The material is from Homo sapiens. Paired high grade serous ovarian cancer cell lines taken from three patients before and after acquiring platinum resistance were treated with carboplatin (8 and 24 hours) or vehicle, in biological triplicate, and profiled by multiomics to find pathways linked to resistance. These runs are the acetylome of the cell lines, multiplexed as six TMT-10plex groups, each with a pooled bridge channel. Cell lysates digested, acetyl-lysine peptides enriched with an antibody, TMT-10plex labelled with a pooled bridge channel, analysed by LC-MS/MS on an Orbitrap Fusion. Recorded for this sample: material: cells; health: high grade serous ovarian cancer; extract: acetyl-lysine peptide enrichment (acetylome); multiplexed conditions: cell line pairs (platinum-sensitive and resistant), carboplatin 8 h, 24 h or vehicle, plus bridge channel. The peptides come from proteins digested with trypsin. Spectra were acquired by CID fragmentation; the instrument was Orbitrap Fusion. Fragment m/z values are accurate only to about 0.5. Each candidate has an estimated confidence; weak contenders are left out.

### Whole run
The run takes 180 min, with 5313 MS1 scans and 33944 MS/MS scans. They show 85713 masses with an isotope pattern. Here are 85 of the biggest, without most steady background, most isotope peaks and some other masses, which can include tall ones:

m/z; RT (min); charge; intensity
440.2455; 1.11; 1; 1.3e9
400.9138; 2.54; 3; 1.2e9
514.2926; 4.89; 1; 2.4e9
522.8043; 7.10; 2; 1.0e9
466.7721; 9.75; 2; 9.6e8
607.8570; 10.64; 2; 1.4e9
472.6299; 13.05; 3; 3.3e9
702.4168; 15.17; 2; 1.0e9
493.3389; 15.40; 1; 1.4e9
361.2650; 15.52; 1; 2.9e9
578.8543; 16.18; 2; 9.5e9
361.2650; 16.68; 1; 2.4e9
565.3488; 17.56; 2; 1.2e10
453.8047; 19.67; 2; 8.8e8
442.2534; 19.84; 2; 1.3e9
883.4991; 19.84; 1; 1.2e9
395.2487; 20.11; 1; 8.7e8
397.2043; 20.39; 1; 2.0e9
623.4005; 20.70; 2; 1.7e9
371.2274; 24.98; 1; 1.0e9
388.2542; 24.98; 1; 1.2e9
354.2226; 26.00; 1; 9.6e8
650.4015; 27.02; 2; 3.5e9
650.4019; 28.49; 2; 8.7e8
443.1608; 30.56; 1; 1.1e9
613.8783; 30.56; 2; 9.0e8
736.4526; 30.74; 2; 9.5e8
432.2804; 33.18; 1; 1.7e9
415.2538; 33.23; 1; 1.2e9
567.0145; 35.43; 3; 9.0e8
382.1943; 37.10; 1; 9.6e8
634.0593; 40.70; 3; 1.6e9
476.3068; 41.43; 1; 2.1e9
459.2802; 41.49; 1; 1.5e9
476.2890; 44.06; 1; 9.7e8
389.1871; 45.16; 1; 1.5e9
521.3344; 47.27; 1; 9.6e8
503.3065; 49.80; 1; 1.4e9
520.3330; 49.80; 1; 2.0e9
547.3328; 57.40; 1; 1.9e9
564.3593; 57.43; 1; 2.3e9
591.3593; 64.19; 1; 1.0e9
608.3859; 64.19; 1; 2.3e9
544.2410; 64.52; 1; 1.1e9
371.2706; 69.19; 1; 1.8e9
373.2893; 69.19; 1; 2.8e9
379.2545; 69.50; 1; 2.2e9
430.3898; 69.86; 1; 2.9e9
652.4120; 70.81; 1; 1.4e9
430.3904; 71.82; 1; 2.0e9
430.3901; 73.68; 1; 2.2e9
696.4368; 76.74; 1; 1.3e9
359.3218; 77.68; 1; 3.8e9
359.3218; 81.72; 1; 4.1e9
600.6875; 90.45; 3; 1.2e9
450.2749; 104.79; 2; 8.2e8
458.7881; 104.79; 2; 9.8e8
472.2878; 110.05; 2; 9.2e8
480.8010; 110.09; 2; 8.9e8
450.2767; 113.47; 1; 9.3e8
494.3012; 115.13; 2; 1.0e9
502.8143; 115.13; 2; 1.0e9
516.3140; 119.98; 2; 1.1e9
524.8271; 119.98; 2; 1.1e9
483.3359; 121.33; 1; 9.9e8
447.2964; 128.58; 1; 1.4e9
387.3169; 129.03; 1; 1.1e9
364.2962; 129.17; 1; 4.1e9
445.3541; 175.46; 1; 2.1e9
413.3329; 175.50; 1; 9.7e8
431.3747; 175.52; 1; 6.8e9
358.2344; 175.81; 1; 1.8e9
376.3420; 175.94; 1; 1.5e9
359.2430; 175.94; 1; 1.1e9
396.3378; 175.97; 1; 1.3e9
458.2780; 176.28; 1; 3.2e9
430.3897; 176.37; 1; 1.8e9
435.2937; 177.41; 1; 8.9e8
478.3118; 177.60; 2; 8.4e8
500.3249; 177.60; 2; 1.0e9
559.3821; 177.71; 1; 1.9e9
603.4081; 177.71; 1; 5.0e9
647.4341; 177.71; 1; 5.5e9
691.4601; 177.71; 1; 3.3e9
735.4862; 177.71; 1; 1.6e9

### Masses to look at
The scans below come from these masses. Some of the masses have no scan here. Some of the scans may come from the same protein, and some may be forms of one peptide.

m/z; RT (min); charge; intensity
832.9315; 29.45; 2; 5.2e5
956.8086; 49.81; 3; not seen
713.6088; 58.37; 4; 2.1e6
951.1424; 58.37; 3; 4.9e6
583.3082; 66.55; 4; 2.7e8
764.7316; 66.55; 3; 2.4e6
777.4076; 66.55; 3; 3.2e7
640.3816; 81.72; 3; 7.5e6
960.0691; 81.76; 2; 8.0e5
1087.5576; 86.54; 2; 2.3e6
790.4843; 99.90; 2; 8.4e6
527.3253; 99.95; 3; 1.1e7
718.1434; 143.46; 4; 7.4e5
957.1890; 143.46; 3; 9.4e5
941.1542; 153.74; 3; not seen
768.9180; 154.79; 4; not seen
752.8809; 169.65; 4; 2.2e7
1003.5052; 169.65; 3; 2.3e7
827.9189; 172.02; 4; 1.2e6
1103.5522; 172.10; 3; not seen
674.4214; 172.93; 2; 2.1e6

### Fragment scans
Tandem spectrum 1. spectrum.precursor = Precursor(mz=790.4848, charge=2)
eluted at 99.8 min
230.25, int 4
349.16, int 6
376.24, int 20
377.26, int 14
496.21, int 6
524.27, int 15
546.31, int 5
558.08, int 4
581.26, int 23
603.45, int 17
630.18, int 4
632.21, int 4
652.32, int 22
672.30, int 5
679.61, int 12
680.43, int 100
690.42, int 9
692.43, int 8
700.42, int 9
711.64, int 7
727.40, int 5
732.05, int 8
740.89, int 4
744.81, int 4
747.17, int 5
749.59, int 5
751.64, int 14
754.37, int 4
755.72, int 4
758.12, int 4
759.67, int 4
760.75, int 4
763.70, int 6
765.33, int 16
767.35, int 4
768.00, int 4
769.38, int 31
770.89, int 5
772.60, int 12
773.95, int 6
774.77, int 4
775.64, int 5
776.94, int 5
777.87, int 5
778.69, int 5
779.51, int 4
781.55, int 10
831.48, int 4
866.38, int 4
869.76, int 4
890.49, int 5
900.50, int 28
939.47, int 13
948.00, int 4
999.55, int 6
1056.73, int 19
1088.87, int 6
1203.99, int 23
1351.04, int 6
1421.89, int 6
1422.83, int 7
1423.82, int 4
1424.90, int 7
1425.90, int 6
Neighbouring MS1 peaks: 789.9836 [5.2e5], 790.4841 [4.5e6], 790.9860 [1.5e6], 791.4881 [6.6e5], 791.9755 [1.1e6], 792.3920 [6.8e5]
Assignment: (tmt)-FFGVIPSGK(ac)K(tmt) (high, 99%)
From: Replication factor C subunit 1 (RFC1, P35251)
Assignments: a1 (349.16), y1 (376.24), b1 (377.26), b2 (524.27), y2 (546.31), b3 (581.26), y3 (603.45), a4 (652.32), b4 (680.43), y4 (690.42), precursor-18(2+) (781.55), b6 (890.49), y6 (900.50), y7 (999.55), y8 (1056.73)

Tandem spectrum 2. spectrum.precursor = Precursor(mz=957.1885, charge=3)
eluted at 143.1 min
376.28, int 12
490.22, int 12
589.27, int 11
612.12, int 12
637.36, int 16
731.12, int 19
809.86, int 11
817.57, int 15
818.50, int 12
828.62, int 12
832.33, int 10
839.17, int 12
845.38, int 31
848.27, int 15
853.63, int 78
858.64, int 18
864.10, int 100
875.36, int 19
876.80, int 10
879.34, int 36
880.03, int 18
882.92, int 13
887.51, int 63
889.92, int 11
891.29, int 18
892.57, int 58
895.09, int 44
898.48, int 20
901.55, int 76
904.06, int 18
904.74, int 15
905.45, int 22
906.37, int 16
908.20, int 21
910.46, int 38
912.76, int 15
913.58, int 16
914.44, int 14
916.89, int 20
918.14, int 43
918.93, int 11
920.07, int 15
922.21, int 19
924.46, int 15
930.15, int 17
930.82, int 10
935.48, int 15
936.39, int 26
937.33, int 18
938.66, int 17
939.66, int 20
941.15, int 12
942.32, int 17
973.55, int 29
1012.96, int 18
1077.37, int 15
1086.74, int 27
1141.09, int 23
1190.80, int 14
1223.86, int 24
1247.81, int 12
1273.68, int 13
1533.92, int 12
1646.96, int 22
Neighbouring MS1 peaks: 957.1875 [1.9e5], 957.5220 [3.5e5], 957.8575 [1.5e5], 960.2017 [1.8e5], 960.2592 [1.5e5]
Assignment: (tmt)-TESALSYYEFLLHIQQQVNK(tmt) (high, 99%)
From: Protein transport protein Sec24A (SEC24A, O95486)
Assignments: y1 (376.28), y2 (490.22), y3 (589.27), y5 (845.38), b13(2+) (892.57), y6 (973.55), b15(2+) (1012.96), b16(2+) (1077.37), y7 (1086.74), b17(2+) (1141.09), b18(2+) (1190.80), y8 (1223.86), b19(2+) (1247.81), b9 (1273.68), b11 (1533.92), b12 (1646.96)

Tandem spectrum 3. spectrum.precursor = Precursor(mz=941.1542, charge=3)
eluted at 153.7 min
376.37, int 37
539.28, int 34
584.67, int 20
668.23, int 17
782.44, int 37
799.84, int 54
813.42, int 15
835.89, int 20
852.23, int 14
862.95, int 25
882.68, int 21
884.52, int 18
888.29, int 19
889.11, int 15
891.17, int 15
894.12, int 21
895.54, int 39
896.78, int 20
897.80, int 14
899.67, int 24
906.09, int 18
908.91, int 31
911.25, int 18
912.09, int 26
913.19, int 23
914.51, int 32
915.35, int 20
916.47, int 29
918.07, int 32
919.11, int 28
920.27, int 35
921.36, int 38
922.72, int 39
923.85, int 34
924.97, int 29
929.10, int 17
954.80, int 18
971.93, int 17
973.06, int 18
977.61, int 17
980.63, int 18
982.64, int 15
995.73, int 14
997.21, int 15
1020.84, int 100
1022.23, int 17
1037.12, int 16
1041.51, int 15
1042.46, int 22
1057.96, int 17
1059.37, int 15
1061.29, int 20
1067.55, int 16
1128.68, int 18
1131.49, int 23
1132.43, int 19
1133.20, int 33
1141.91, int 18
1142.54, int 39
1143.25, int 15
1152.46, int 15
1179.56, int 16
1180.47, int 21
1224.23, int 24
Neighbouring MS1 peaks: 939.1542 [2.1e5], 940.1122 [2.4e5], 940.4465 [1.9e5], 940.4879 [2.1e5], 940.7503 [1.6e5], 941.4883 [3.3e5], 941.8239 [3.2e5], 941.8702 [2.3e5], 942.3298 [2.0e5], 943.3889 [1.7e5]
Assignment: (tmt)-LEDLLQDAQDEK(ac)EQLNEYK(tmt) (high, 99%)
From: Plectin (PLEC, Q15149)
Assignments: y1 (376.37), y2 (539.28), y3 (668.23), y4 (782.44), b5 (813.42), b13-18(2+) (891.17), y5 (895.54), b15(2+) (1020.84), b17-18(2+) (1133.20), b17(2+) (1142.54), y7 (1152.46)

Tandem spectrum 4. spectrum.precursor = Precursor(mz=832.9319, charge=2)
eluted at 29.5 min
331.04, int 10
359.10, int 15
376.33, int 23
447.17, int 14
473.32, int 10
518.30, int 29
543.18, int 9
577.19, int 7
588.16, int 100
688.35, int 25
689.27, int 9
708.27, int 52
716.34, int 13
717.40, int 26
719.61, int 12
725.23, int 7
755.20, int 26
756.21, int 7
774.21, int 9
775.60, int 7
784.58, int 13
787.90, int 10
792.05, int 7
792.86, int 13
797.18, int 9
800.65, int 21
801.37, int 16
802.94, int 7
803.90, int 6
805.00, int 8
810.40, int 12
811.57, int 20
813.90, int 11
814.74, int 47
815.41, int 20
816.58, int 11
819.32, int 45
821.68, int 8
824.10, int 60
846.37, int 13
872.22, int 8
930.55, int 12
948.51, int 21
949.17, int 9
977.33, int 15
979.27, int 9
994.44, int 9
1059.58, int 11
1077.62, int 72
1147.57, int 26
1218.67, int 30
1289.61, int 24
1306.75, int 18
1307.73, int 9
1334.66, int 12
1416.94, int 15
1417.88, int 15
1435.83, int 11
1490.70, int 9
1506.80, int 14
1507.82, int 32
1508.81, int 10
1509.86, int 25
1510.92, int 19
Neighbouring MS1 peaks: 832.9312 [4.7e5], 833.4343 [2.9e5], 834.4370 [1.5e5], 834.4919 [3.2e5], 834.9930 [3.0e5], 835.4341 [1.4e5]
Assignment: (tmt)-ENDEEMK(ac)AAK(tmt) (high, 99%)
From: Bromodomain-containing protein 1 (BRD1, O95696)
Assignments: a1 (331.04), b1 (359.10), y1 (376.33), y2 (447.17), b2 (473.32), y3 (518.30), b3 (588.16), y4 (688.35), b4 (717.40), y5 (819.32), precursor-18(2+) (824.10), b5 (846.37), y6-18 (930.55), y6 (948.51), b6 (977.33), y7-18 (1059.58), y7 (1077.62), b7 (1147.57), b8 (1218.67), b9 (1289.61), y9 (1306.75), y9 13C (1307.73)

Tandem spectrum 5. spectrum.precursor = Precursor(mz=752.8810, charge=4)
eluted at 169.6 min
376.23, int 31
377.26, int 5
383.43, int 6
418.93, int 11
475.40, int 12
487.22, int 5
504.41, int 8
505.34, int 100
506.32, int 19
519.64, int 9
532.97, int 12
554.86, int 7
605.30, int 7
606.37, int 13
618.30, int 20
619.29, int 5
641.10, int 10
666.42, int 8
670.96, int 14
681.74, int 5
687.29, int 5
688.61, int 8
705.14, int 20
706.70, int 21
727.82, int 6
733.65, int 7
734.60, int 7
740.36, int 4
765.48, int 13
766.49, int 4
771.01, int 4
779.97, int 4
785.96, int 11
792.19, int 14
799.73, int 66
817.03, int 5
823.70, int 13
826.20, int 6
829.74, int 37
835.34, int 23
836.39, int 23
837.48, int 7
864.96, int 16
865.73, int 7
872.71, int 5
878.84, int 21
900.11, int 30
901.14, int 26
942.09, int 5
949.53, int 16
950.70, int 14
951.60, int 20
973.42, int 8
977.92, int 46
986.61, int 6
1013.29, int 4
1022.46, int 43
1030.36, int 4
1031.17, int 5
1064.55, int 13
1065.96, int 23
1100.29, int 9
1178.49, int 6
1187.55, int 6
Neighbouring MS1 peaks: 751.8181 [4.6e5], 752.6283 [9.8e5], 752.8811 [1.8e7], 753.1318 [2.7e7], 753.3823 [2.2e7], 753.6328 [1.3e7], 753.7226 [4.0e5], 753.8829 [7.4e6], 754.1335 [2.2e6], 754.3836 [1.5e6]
Assignment: (tmt)-LC(cam)YVALDFEQEMATAASSSSLEK(tmt) (high, 99%)
From: Actin, cytoplasmic 2 (ACTG1, P63261) (or a close relative)
Assignments: y1 (376.23), y1 13C (377.26), b5(2+) (418.93), y2-18 (487.22), y2 (505.34), y2 13C (506.32), b7(2+) (532.97), y9(2+) (554.86), y10(2+) (605.30), y3 (618.30), y3 13C (619.29), y11(2+) (641.10), b3 (666.42), b9(2+) (670.96), y4-18 (687.29), y4 (705.14), y12(2+) (706.70), b4 (765.48), b4 13C (766.49), y13(2+) (771.01), y5 (792.19), b11(2+) (799.73), y14(2+) (835.34), b12(2+) (864.96), b14-18(2+) (942.09), b6 (949.53), y16(2+) (973.42), b15(2+) (986.61), b16(2+) (1022.46), y17(2+) (1030.36), b7 (1064.55), b17(2+) (1065.96)

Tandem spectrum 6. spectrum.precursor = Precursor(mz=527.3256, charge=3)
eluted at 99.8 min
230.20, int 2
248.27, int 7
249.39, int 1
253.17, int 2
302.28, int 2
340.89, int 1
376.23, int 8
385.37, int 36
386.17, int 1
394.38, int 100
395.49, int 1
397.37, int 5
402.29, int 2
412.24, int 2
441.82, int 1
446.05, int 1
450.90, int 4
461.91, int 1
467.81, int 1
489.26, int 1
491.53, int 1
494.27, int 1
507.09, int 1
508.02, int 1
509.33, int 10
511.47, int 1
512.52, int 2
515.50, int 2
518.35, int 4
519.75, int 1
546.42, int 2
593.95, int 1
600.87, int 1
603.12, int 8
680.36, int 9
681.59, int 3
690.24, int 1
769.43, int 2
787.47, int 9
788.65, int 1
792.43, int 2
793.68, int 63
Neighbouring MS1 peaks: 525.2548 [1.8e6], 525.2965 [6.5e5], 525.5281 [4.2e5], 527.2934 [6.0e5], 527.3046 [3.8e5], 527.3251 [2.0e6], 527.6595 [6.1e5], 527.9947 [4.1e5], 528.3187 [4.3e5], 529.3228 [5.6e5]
The same neutral mass as scan 1, at another charge and at about the same time. Recurring here: that scan's b4, y1 and y2.
Assignment: (tmt)-FFGVIPSGK(ac)K(tmt) (high, 99%)
From: Replication factor C subunit 1 (RFC1, P35251)
Assignments: y1 (376.23), y5-18(2+) (385.37), y5(2+) (394.38), b5(2+) (397.37), y6(2+) (450.90), y2 (546.42), b9(2+) (603.12), b4 (680.36), y5 (787.47), y5 13C (788.65)

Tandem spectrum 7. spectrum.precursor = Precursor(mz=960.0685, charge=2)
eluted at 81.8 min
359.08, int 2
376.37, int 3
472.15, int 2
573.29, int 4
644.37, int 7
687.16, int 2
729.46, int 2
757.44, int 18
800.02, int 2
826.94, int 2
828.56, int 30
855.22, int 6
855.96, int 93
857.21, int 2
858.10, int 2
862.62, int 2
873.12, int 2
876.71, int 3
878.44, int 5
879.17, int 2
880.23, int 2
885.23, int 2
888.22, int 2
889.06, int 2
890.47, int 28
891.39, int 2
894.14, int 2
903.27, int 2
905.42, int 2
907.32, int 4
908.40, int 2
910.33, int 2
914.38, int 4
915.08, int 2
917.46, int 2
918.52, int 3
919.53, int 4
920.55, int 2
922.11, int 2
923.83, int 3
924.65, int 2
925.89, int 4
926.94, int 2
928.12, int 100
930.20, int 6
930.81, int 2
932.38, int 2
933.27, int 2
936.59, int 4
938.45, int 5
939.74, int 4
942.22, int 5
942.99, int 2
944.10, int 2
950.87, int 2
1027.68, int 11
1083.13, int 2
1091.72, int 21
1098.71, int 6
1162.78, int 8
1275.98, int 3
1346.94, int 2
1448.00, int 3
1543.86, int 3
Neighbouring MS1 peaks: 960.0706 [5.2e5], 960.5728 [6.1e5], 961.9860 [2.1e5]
Assignment: (tmt)-EITALAPSTM(ox)K(ac)IK(tmt) (high, 99%)
From: Actin, cytoplasmic 2 (ACTG1, P63261) (or a close relative)
Assignments: y1 (376.37), b3 (573.29), b4 (644.37), a5 (729.46), b5 (757.44), b6 (828.56), y5-17 (890.47), y5-17 13C (891.39), y7 (1091.72), y8 (1162.78), y9 (1275.98), y11 (1448.00)

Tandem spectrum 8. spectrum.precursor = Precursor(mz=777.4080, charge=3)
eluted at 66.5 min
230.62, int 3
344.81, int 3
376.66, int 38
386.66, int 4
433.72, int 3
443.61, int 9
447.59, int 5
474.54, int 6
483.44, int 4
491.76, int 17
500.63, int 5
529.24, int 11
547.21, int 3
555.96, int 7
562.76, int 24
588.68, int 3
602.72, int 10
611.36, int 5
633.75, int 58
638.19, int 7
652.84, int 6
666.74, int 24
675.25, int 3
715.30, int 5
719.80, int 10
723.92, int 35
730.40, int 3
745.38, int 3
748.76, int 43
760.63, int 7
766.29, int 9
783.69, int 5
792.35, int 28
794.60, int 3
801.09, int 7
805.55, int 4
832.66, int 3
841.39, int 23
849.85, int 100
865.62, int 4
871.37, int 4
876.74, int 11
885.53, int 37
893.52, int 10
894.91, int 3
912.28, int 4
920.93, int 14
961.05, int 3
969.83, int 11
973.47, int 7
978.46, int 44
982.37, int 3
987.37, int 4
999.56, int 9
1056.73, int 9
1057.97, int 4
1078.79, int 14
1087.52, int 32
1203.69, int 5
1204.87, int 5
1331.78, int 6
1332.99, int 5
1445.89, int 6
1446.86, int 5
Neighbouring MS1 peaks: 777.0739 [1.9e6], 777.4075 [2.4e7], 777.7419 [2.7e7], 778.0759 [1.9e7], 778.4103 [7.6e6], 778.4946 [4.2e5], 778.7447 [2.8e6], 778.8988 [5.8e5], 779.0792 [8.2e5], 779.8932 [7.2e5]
Assignment: (tmt)-RGFGFVYFQNHDAADK(tmt) (high, 99%)
From: Heterogeneous nuclear ribonucleoprotein A0 (HNRNPA0, Q13151)
Assignments: y1 (376.66), b1 (386.66), b2 (443.61), b6(2+) (447.59), y2 (491.76), y7(2+) (500.63), b7(2+) (529.24), y3 or a3 (562.76), b8(2+) (602.72), y4 (633.75), y9(2+) (638.19), b9(2+) (666.74), y10(2+) (719.80), y5 (748.76), b11(2+) (792.35), b5 (794.60), b12(2+) (849.85), y13(2+) (871.37), b14(2+) (920.93), y15(2+) (973.47), b15(2+) (978.46), y7 (999.56), b7 (1056.73), b10 (1445.89), b10 13C (1446.86)

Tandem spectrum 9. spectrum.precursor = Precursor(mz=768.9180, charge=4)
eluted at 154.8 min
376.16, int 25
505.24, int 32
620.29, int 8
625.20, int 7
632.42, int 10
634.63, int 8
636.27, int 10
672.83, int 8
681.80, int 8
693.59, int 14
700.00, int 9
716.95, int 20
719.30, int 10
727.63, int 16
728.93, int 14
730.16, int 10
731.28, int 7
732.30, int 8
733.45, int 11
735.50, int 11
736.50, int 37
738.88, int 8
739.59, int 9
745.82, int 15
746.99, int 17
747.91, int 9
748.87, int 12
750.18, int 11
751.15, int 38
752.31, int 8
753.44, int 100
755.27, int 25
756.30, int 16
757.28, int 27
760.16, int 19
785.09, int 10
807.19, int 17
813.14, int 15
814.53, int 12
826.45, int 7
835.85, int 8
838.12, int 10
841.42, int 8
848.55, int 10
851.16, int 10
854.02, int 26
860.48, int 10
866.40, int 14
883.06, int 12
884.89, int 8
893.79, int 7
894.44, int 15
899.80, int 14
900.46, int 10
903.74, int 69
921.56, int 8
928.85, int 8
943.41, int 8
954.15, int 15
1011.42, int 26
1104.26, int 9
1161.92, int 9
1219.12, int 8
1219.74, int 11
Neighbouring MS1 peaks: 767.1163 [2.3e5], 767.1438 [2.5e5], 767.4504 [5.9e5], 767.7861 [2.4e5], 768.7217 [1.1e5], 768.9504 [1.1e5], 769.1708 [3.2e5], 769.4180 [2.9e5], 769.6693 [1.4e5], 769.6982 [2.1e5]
Assignment: (tmt)-GILTLK(ac)YPIEHGIVTNWDDMEK(tmt) (high, 99%)
From: Actin, cytoplasmic 2 (ACTG1, P63261) (or a close relative)
Assignments: y1 (376.16), y2 (505.24), y3 (636.27), b17(3+) (736.50), y4 (751.15), y4 13C (752.31), b13(2+) (854.02), y5 (866.40), b14(2+) (903.74), b15(2+) (954.15), b16(2+) (1011.42), b17(2+) (1104.26), b18(2+) (1161.92), b19(2+) (1219.12)

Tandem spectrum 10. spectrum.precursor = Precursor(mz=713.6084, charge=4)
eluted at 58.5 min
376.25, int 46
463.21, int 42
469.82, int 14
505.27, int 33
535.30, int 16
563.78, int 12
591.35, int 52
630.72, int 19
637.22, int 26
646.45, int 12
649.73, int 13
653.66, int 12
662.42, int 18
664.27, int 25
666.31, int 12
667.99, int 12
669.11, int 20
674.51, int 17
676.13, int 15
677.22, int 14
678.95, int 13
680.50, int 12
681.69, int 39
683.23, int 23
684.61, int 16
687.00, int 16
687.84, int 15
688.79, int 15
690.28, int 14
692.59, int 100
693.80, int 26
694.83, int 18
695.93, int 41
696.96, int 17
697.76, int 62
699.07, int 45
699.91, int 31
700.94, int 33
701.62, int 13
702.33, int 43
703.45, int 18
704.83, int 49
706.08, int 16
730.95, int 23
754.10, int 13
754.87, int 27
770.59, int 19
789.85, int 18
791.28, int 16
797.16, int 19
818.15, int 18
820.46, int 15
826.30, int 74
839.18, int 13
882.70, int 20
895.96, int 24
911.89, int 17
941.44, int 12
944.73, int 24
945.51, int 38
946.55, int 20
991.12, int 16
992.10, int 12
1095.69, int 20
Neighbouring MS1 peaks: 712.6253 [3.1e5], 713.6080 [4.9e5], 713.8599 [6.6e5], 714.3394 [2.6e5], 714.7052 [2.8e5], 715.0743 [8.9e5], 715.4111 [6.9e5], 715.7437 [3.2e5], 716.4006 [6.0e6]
Assignment: (tmt)-HQGVMVGMGQK(ac)DSYVGDEAQSK(tmt) (high, 99%)
From: Actin, cytoplasmic 2 (ACTG1, P63261) (or a close relative)
Assignments: y1 (376.25), y2 (463.21), b3-17 or b8(2+) (535.30), b9(2+) (563.78), y3 (591.35), y4 (662.42), b12(2+) (770.59), y5 (791.28), b21(3+) (826.30), b18(2+) (1095.69)

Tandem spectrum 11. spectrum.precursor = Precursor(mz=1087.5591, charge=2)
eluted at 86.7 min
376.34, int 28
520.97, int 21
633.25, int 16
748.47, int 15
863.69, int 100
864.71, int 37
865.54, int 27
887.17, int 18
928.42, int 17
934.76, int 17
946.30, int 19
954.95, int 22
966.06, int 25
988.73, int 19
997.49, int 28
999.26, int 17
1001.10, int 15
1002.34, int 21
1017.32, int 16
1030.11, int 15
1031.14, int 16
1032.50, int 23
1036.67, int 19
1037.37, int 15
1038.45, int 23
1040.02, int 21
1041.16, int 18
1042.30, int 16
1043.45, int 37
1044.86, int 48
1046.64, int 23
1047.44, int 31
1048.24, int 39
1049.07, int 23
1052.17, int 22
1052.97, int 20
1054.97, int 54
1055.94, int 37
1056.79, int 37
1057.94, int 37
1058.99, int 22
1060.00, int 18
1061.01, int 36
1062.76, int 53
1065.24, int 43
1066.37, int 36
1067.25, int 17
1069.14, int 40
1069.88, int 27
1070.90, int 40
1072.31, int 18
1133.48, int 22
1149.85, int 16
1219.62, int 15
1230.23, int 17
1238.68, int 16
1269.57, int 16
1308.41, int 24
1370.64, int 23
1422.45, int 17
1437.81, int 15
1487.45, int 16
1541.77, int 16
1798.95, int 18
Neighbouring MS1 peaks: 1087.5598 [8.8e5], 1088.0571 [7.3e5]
Compared with scan 8, this peptide measures about 156.10 Da lighter. Shared peaks include that scan's y1, y4, y5 and y7.
Assignment: (tmt)-GFGFVYFQNHDAADK(tmt) (fairly high, 90%)
From: Heterogeneous nuclear ribonucleoprotein A0 (HNRNPA0, Q13151)
Assignments: y1 (376.34), y4 (633.25), y5 (748.47), y7 (999.26), b7 (1047.44), y10 (1437.81), b11 (1541.77), b14 (1798.95)

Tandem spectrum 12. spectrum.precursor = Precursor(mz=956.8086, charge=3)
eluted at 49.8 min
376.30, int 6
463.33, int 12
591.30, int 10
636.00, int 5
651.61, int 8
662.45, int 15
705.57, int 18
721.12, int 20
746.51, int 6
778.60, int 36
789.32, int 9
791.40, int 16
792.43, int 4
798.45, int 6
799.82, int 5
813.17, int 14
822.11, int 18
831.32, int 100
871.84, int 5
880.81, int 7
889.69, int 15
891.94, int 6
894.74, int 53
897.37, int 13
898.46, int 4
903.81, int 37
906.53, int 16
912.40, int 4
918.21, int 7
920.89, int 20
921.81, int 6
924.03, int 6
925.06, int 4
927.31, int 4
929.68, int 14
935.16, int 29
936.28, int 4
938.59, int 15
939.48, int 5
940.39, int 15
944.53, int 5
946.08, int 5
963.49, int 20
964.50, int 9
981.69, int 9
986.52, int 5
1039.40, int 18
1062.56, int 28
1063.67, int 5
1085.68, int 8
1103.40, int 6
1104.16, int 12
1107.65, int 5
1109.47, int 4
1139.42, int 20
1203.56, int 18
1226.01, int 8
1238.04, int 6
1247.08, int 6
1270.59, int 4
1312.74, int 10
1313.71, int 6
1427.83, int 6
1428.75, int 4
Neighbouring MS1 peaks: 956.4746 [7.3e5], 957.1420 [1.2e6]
Assignment: (tmt)-HQGVM(ox)VGMGQK(ac)DSYVGDEAQSK(tmt) as its M+1 isotope (medium, 70%) / (tmt)-HQGVMVGM(ox)GQK(ac)DSYVGDEAQSK(tmt) as its M+1 isotope (very low, 15%) / (tmt)-HQGVM(ox)VGMGQ(deam)K(ac)DSYVGDEAQSK(tmt) (very low, 10%)
From: Actin, cytoplasmic 2 (ACTG1, P63261) (or a close relative)
Assignments for the first candidate: y1 (376.30), y2 (463.33), y3 (591.30), y4 (662.45), y11-18(2+) (705.57), b11(2+) (721.12), b12(2+) (778.60), y5 (791.40), y5 13C (792.43), b5 (798.45), b13(2+) (822.11), b21(3+) (831.32), y14(2+) (891.94), b6 (897.37), b6 13C (898.46), b14(2+) (903.81), y6 (906.53), y7 (963.49), y7 13C (964.50), b16(2+) (981.69), b17(2+) (1039.40), y8 (1062.56), y8 13C (1063.67), b8 (1085.68), y18(2+) (1109.47), b19(2+) (1139.42), b20(2+) (1203.56), b10 (1270.59), y10 (1312.74), y10 13C (1313.71), y11 (1427.83), y11 13C (1428.75)

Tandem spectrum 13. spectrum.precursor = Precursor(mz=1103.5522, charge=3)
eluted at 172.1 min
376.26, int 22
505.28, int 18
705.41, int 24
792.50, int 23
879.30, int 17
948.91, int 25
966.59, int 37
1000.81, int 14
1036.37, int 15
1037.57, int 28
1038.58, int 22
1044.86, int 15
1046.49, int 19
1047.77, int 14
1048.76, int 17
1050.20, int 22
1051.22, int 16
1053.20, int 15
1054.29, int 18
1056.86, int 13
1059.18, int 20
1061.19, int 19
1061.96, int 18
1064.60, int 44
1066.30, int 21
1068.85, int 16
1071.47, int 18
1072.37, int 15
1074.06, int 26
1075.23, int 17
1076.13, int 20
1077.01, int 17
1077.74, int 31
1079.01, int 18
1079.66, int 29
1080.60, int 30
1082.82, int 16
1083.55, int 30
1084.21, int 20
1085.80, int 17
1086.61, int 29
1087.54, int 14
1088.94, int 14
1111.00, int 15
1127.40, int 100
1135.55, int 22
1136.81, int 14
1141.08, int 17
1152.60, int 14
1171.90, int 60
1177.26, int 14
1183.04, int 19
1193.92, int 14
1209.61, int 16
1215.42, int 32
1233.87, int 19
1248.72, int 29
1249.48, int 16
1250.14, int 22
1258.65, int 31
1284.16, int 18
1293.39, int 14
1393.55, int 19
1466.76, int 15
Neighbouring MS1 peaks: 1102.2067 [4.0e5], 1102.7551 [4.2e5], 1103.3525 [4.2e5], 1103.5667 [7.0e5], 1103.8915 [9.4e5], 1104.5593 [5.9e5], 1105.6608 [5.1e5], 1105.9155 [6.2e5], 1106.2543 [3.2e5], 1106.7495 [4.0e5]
Assignment: (tmt)-EK(ac)LC(cam)YVALDFEQEMATAASSSSLEK(tmt) as its M+1 isotope (fairly high, 85%) / (tmt)-EK(ac)LC(cam)YVALDFEQ(deam)EMATAASSSSLEK(tmt) (very low, 15%)
The extra dalton could be deamidation or an isotope peak.
From: Actin, cytoplasmic 2 (ACTG1, P63261) (or a close relative)
Assignments for the first candidate: y1 (376.26), y2 (505.28), y4 (705.41), y5 (792.50), b13(2+) (948.91), y7 (966.59), y8 (1037.57), y8 13C (1038.58), b15(2+) (1050.20), b6 (1064.60), b17-18(2+) or b17-17(2+) (1127.40), b7 (1135.55), b18(2+) or y20(2+) (1171.90), y10 (1209.61), b19(2+) (1215.42), b8 (1248.72), b20(2+) (1258.65)

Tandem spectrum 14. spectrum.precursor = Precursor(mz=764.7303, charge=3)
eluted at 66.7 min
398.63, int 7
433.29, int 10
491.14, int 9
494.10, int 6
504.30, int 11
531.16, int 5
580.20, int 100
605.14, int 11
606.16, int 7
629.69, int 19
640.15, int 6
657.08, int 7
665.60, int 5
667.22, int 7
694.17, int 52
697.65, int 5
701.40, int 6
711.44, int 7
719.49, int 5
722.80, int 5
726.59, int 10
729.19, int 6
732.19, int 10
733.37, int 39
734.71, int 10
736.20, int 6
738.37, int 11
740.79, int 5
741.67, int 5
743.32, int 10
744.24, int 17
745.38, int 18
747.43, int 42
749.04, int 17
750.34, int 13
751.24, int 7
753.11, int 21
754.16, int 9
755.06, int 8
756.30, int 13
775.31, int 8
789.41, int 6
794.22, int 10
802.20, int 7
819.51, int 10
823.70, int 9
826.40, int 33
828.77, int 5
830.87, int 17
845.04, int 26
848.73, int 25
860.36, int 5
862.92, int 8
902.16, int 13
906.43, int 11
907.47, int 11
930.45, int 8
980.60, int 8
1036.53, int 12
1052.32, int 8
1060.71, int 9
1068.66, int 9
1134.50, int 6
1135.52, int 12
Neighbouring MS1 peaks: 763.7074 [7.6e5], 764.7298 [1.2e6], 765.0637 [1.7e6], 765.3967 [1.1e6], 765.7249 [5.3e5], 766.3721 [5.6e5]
Assignment: (tmt)-RPLNIYGDVEMK(ac)NGVC(cam)R (high, 98%)
From: Bromodomain-containing protein 1 (BRD1, O95696)
Assignments: y4 (491.14), b8(2+) (580.20), y5 (605.14), b9(2+) (629.69), b10(2+) (694.17), y6 (775.31), b5 (823.70), y7 (906.43), y9 (1134.50)

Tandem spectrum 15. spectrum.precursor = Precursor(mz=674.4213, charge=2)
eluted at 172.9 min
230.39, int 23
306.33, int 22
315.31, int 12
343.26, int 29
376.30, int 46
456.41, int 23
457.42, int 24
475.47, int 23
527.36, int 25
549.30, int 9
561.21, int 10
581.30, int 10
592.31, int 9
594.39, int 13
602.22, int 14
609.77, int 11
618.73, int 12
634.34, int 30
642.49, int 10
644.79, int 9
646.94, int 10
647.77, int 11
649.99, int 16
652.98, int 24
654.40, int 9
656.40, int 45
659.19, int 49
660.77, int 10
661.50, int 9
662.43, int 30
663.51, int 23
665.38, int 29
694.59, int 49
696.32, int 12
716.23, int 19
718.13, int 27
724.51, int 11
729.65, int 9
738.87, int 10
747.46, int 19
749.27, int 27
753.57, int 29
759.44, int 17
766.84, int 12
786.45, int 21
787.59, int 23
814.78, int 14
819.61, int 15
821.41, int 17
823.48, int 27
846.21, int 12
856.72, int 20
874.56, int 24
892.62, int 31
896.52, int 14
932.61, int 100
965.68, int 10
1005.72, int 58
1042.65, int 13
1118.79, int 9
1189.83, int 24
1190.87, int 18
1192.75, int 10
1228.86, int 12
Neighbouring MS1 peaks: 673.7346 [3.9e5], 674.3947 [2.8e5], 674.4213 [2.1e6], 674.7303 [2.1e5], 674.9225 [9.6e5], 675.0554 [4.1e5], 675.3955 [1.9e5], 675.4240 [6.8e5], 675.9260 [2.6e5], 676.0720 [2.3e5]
Assignment: (tmt)-IIAFISWLR (high, 99%)
From: Protein transport protein Sec24A (SEC24A, O95486)
Assignments: a1 (315.31), b1 (343.26), b2 (456.41), b3 (527.36), y4 (561.21), b4-18 (656.40), precursor-18(2+) (665.38), b5 (787.59), y6 (821.41), b6 or y7-18 (874.56), y7 (892.62), y8 (1005.72), b7-18 (1042.65)

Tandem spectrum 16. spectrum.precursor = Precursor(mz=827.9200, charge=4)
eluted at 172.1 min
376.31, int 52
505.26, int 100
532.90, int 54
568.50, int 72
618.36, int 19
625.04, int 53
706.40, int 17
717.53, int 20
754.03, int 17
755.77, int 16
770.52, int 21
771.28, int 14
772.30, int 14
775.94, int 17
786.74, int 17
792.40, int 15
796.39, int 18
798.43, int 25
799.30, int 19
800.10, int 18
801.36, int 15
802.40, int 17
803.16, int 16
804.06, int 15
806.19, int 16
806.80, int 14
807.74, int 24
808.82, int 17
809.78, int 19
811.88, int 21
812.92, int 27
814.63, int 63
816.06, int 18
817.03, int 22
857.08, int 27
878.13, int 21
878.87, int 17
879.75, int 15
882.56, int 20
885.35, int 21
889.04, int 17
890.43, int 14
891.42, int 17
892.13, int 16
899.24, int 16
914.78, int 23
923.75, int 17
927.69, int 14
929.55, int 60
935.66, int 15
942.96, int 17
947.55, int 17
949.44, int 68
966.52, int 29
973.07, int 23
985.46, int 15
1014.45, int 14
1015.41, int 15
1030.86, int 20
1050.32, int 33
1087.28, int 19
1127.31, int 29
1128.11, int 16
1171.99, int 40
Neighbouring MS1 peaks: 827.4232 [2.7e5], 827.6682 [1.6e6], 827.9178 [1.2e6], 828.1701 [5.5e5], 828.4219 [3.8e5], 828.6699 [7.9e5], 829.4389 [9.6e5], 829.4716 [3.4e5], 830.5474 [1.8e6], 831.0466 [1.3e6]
Assignment: (tmt)-EK(ac)LC(cam)YVALDFEQEMATAASSSSLEK(tmt) as its M+1 isotope (fairly high, 95%)
From: Actin, cytoplasmic 2 (ACTG1, P63261) (or a close relative)
Assignments: y1 (376.31), y2 (505.26), b6(2+) (532.90), b7(2+) (568.50), y3 (618.36), b8(2+) (625.04), y12(2+) (706.40), y5 (792.40), b4 (802.40), b5-18 (947.55), b13(2+) (949.44), y7 (966.52), y16(2+) (973.07), b14(2+) (1014.45), y17(2+) (1030.86), b15(2+) (1050.32), y18(2+) (1087.28), y20(2+) or b18(2+) (1171.99)

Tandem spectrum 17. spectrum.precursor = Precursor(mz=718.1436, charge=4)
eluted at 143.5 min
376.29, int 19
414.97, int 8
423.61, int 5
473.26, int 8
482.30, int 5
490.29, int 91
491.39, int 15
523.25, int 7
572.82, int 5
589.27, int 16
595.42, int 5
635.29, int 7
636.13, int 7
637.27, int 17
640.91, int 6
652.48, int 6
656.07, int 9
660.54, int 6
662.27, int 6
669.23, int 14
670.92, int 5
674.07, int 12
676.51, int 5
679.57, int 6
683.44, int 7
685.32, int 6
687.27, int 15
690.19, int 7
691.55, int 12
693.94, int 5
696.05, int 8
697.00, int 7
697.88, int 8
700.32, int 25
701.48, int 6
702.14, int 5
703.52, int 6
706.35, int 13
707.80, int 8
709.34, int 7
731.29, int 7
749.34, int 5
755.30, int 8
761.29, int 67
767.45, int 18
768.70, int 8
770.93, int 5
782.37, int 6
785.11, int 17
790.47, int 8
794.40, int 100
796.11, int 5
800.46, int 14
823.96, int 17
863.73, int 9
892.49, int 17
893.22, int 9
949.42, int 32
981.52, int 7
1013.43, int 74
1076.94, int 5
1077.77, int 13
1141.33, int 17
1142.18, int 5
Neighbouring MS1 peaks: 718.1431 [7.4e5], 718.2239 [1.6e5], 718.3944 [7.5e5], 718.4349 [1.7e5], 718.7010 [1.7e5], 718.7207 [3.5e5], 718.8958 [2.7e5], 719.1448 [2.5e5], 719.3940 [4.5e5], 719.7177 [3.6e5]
The same neutral mass as scan 2, at another charge and at about the same time. Recurring here: scan 2's b13(2+), b15(2+), b17(2+), y1, y2 and y3.
Assignment: (tmt)-TESALSYYEFLLHIQQQVNK(tmt) (high, 99%)
From: Protein transport protein Sec24A (SEC24A, O95486)
Assignments: y1 (376.29), y2-17 (473.26), y2 (490.29), y2 13C (491.39), y3 (589.27), y4-17 (700.32), y4-17 13C (701.48), b5 (731.29), b11(2+) (767.45), b6-18 (800.46), b12(2+) (823.96), y12(2+) (863.73), b13(2+) (892.49), b14(2+) (949.42), b7 (981.52), b15(2+) (1013.43), b17(2+) (1141.33)

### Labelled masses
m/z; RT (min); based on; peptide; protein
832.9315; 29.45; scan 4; (tmt)-ENDEEMK(ac)AAK(tmt); BRD1
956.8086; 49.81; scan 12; (tmt)-HQGVM(ox)VGMGQK(ac)DSYVGDEAQSK(tmt) as its M+1 isotope (modification uncertain); ACTG1 (or a close relative)
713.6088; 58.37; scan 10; (tmt)-HQGVMVGMGQK(ac)DSYVGDEAQSK(tmt); ACTG1 (or a close relative)
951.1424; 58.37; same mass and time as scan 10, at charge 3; (tmt)-HQGVMVGMGQK(ac)DSYVGDEAQSK(tmt); ACTG1 (or a close relative)
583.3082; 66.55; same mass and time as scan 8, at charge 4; (tmt)-RGFGFVYFQNHDAADK(tmt); HNRNPA0
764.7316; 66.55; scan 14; (tmt)-RPLNIYGDVEMK(ac)NGVC(cam)R; BRD1
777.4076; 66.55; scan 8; (tmt)-RGFGFVYFQNHDAADK(tmt); HNRNPA0
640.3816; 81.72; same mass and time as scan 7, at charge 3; (tmt)-EITALAPSTM(ox)K(ac)IK(tmt); ACTG1 (or a close relative)
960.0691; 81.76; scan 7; (tmt)-EITALAPSTM(ox)K(ac)IK(tmt); ACTG1 (or a close relative)
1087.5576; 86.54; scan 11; (tmt)-GFGFVYFQNHDAADK(tmt); HNRNPA0
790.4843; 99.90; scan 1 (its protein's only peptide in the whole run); (tmt)-FFGVIPSGK(ac)K(tmt); RFC1 (rests on one peptide)
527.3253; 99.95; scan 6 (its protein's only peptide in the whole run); (tmt)-FFGVIPSGK(ac)K(tmt); RFC1 (rests on one peptide)
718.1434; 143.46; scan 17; (tmt)-TESALSYYEFLLHIQQQVNK(tmt); SEC24A
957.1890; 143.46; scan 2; (tmt)-TESALSYYEFLLHIQQQVNK(tmt); SEC24A
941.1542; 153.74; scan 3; (tmt)-LEDLLQDAQDEK(ac)EQLNEYK(tmt); PLEC
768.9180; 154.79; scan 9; (tmt)-GILTLK(ac)YPIEHGIVTNWDDMEK(tmt); ACTG1 (or a close relative)
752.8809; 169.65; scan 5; (tmt)-LC(cam)YVALDFEQEMATAASSSSLEK(tmt); ACTG1 (or a close relative)
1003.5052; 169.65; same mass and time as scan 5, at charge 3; (tmt)-LC(cam)YVALDFEQEMATAASSSSLEK(tmt); ACTG1 (or a close relative)
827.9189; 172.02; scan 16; (tmt)-EK(ac)LC(cam)YVALDFEQEMATAASSSSLEK(tmt) as its M+1 isotope; ACTG1 (or a close relative)
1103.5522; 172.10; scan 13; (tmt)-EK(ac)LC(cam)YVALDFEQEMATAASSSSLEK(tmt) as its M+1 isotope; ACTG1 (or a close relative)
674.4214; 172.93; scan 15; (tmt)-IIAFISWLR; SEC24A

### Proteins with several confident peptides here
- Scans 2, 15 and 17: 2 peptides of Protein transport protein Sec24A (SEC24A, O95486). These scans cover residues 1035-1043 and 1074-1093 of its 1093 residues.
- Scans 4 and 14: 2 peptides of Bromodomain-containing protein 1 (BRD1, O95696). These scans cover residues 396-412 and 510-519 of its 1058 residues.
- Scans 5, 7, 9, 10, 12, 13 and 16: 5 peptides of Actin, cytoplasmic 2 (ACTG1, P63261). These scans cover residues 40-61, 63-84, 214-238 and 316-328 of its 375 residues. Each could also come from a close relative.
- Scans 8 and 11: 2 peptides of Heterogeneous nuclear ribonucleoprotein A0 (HNRNPA0, Q13151). These scans cover residues 139-154 of its 305 residues.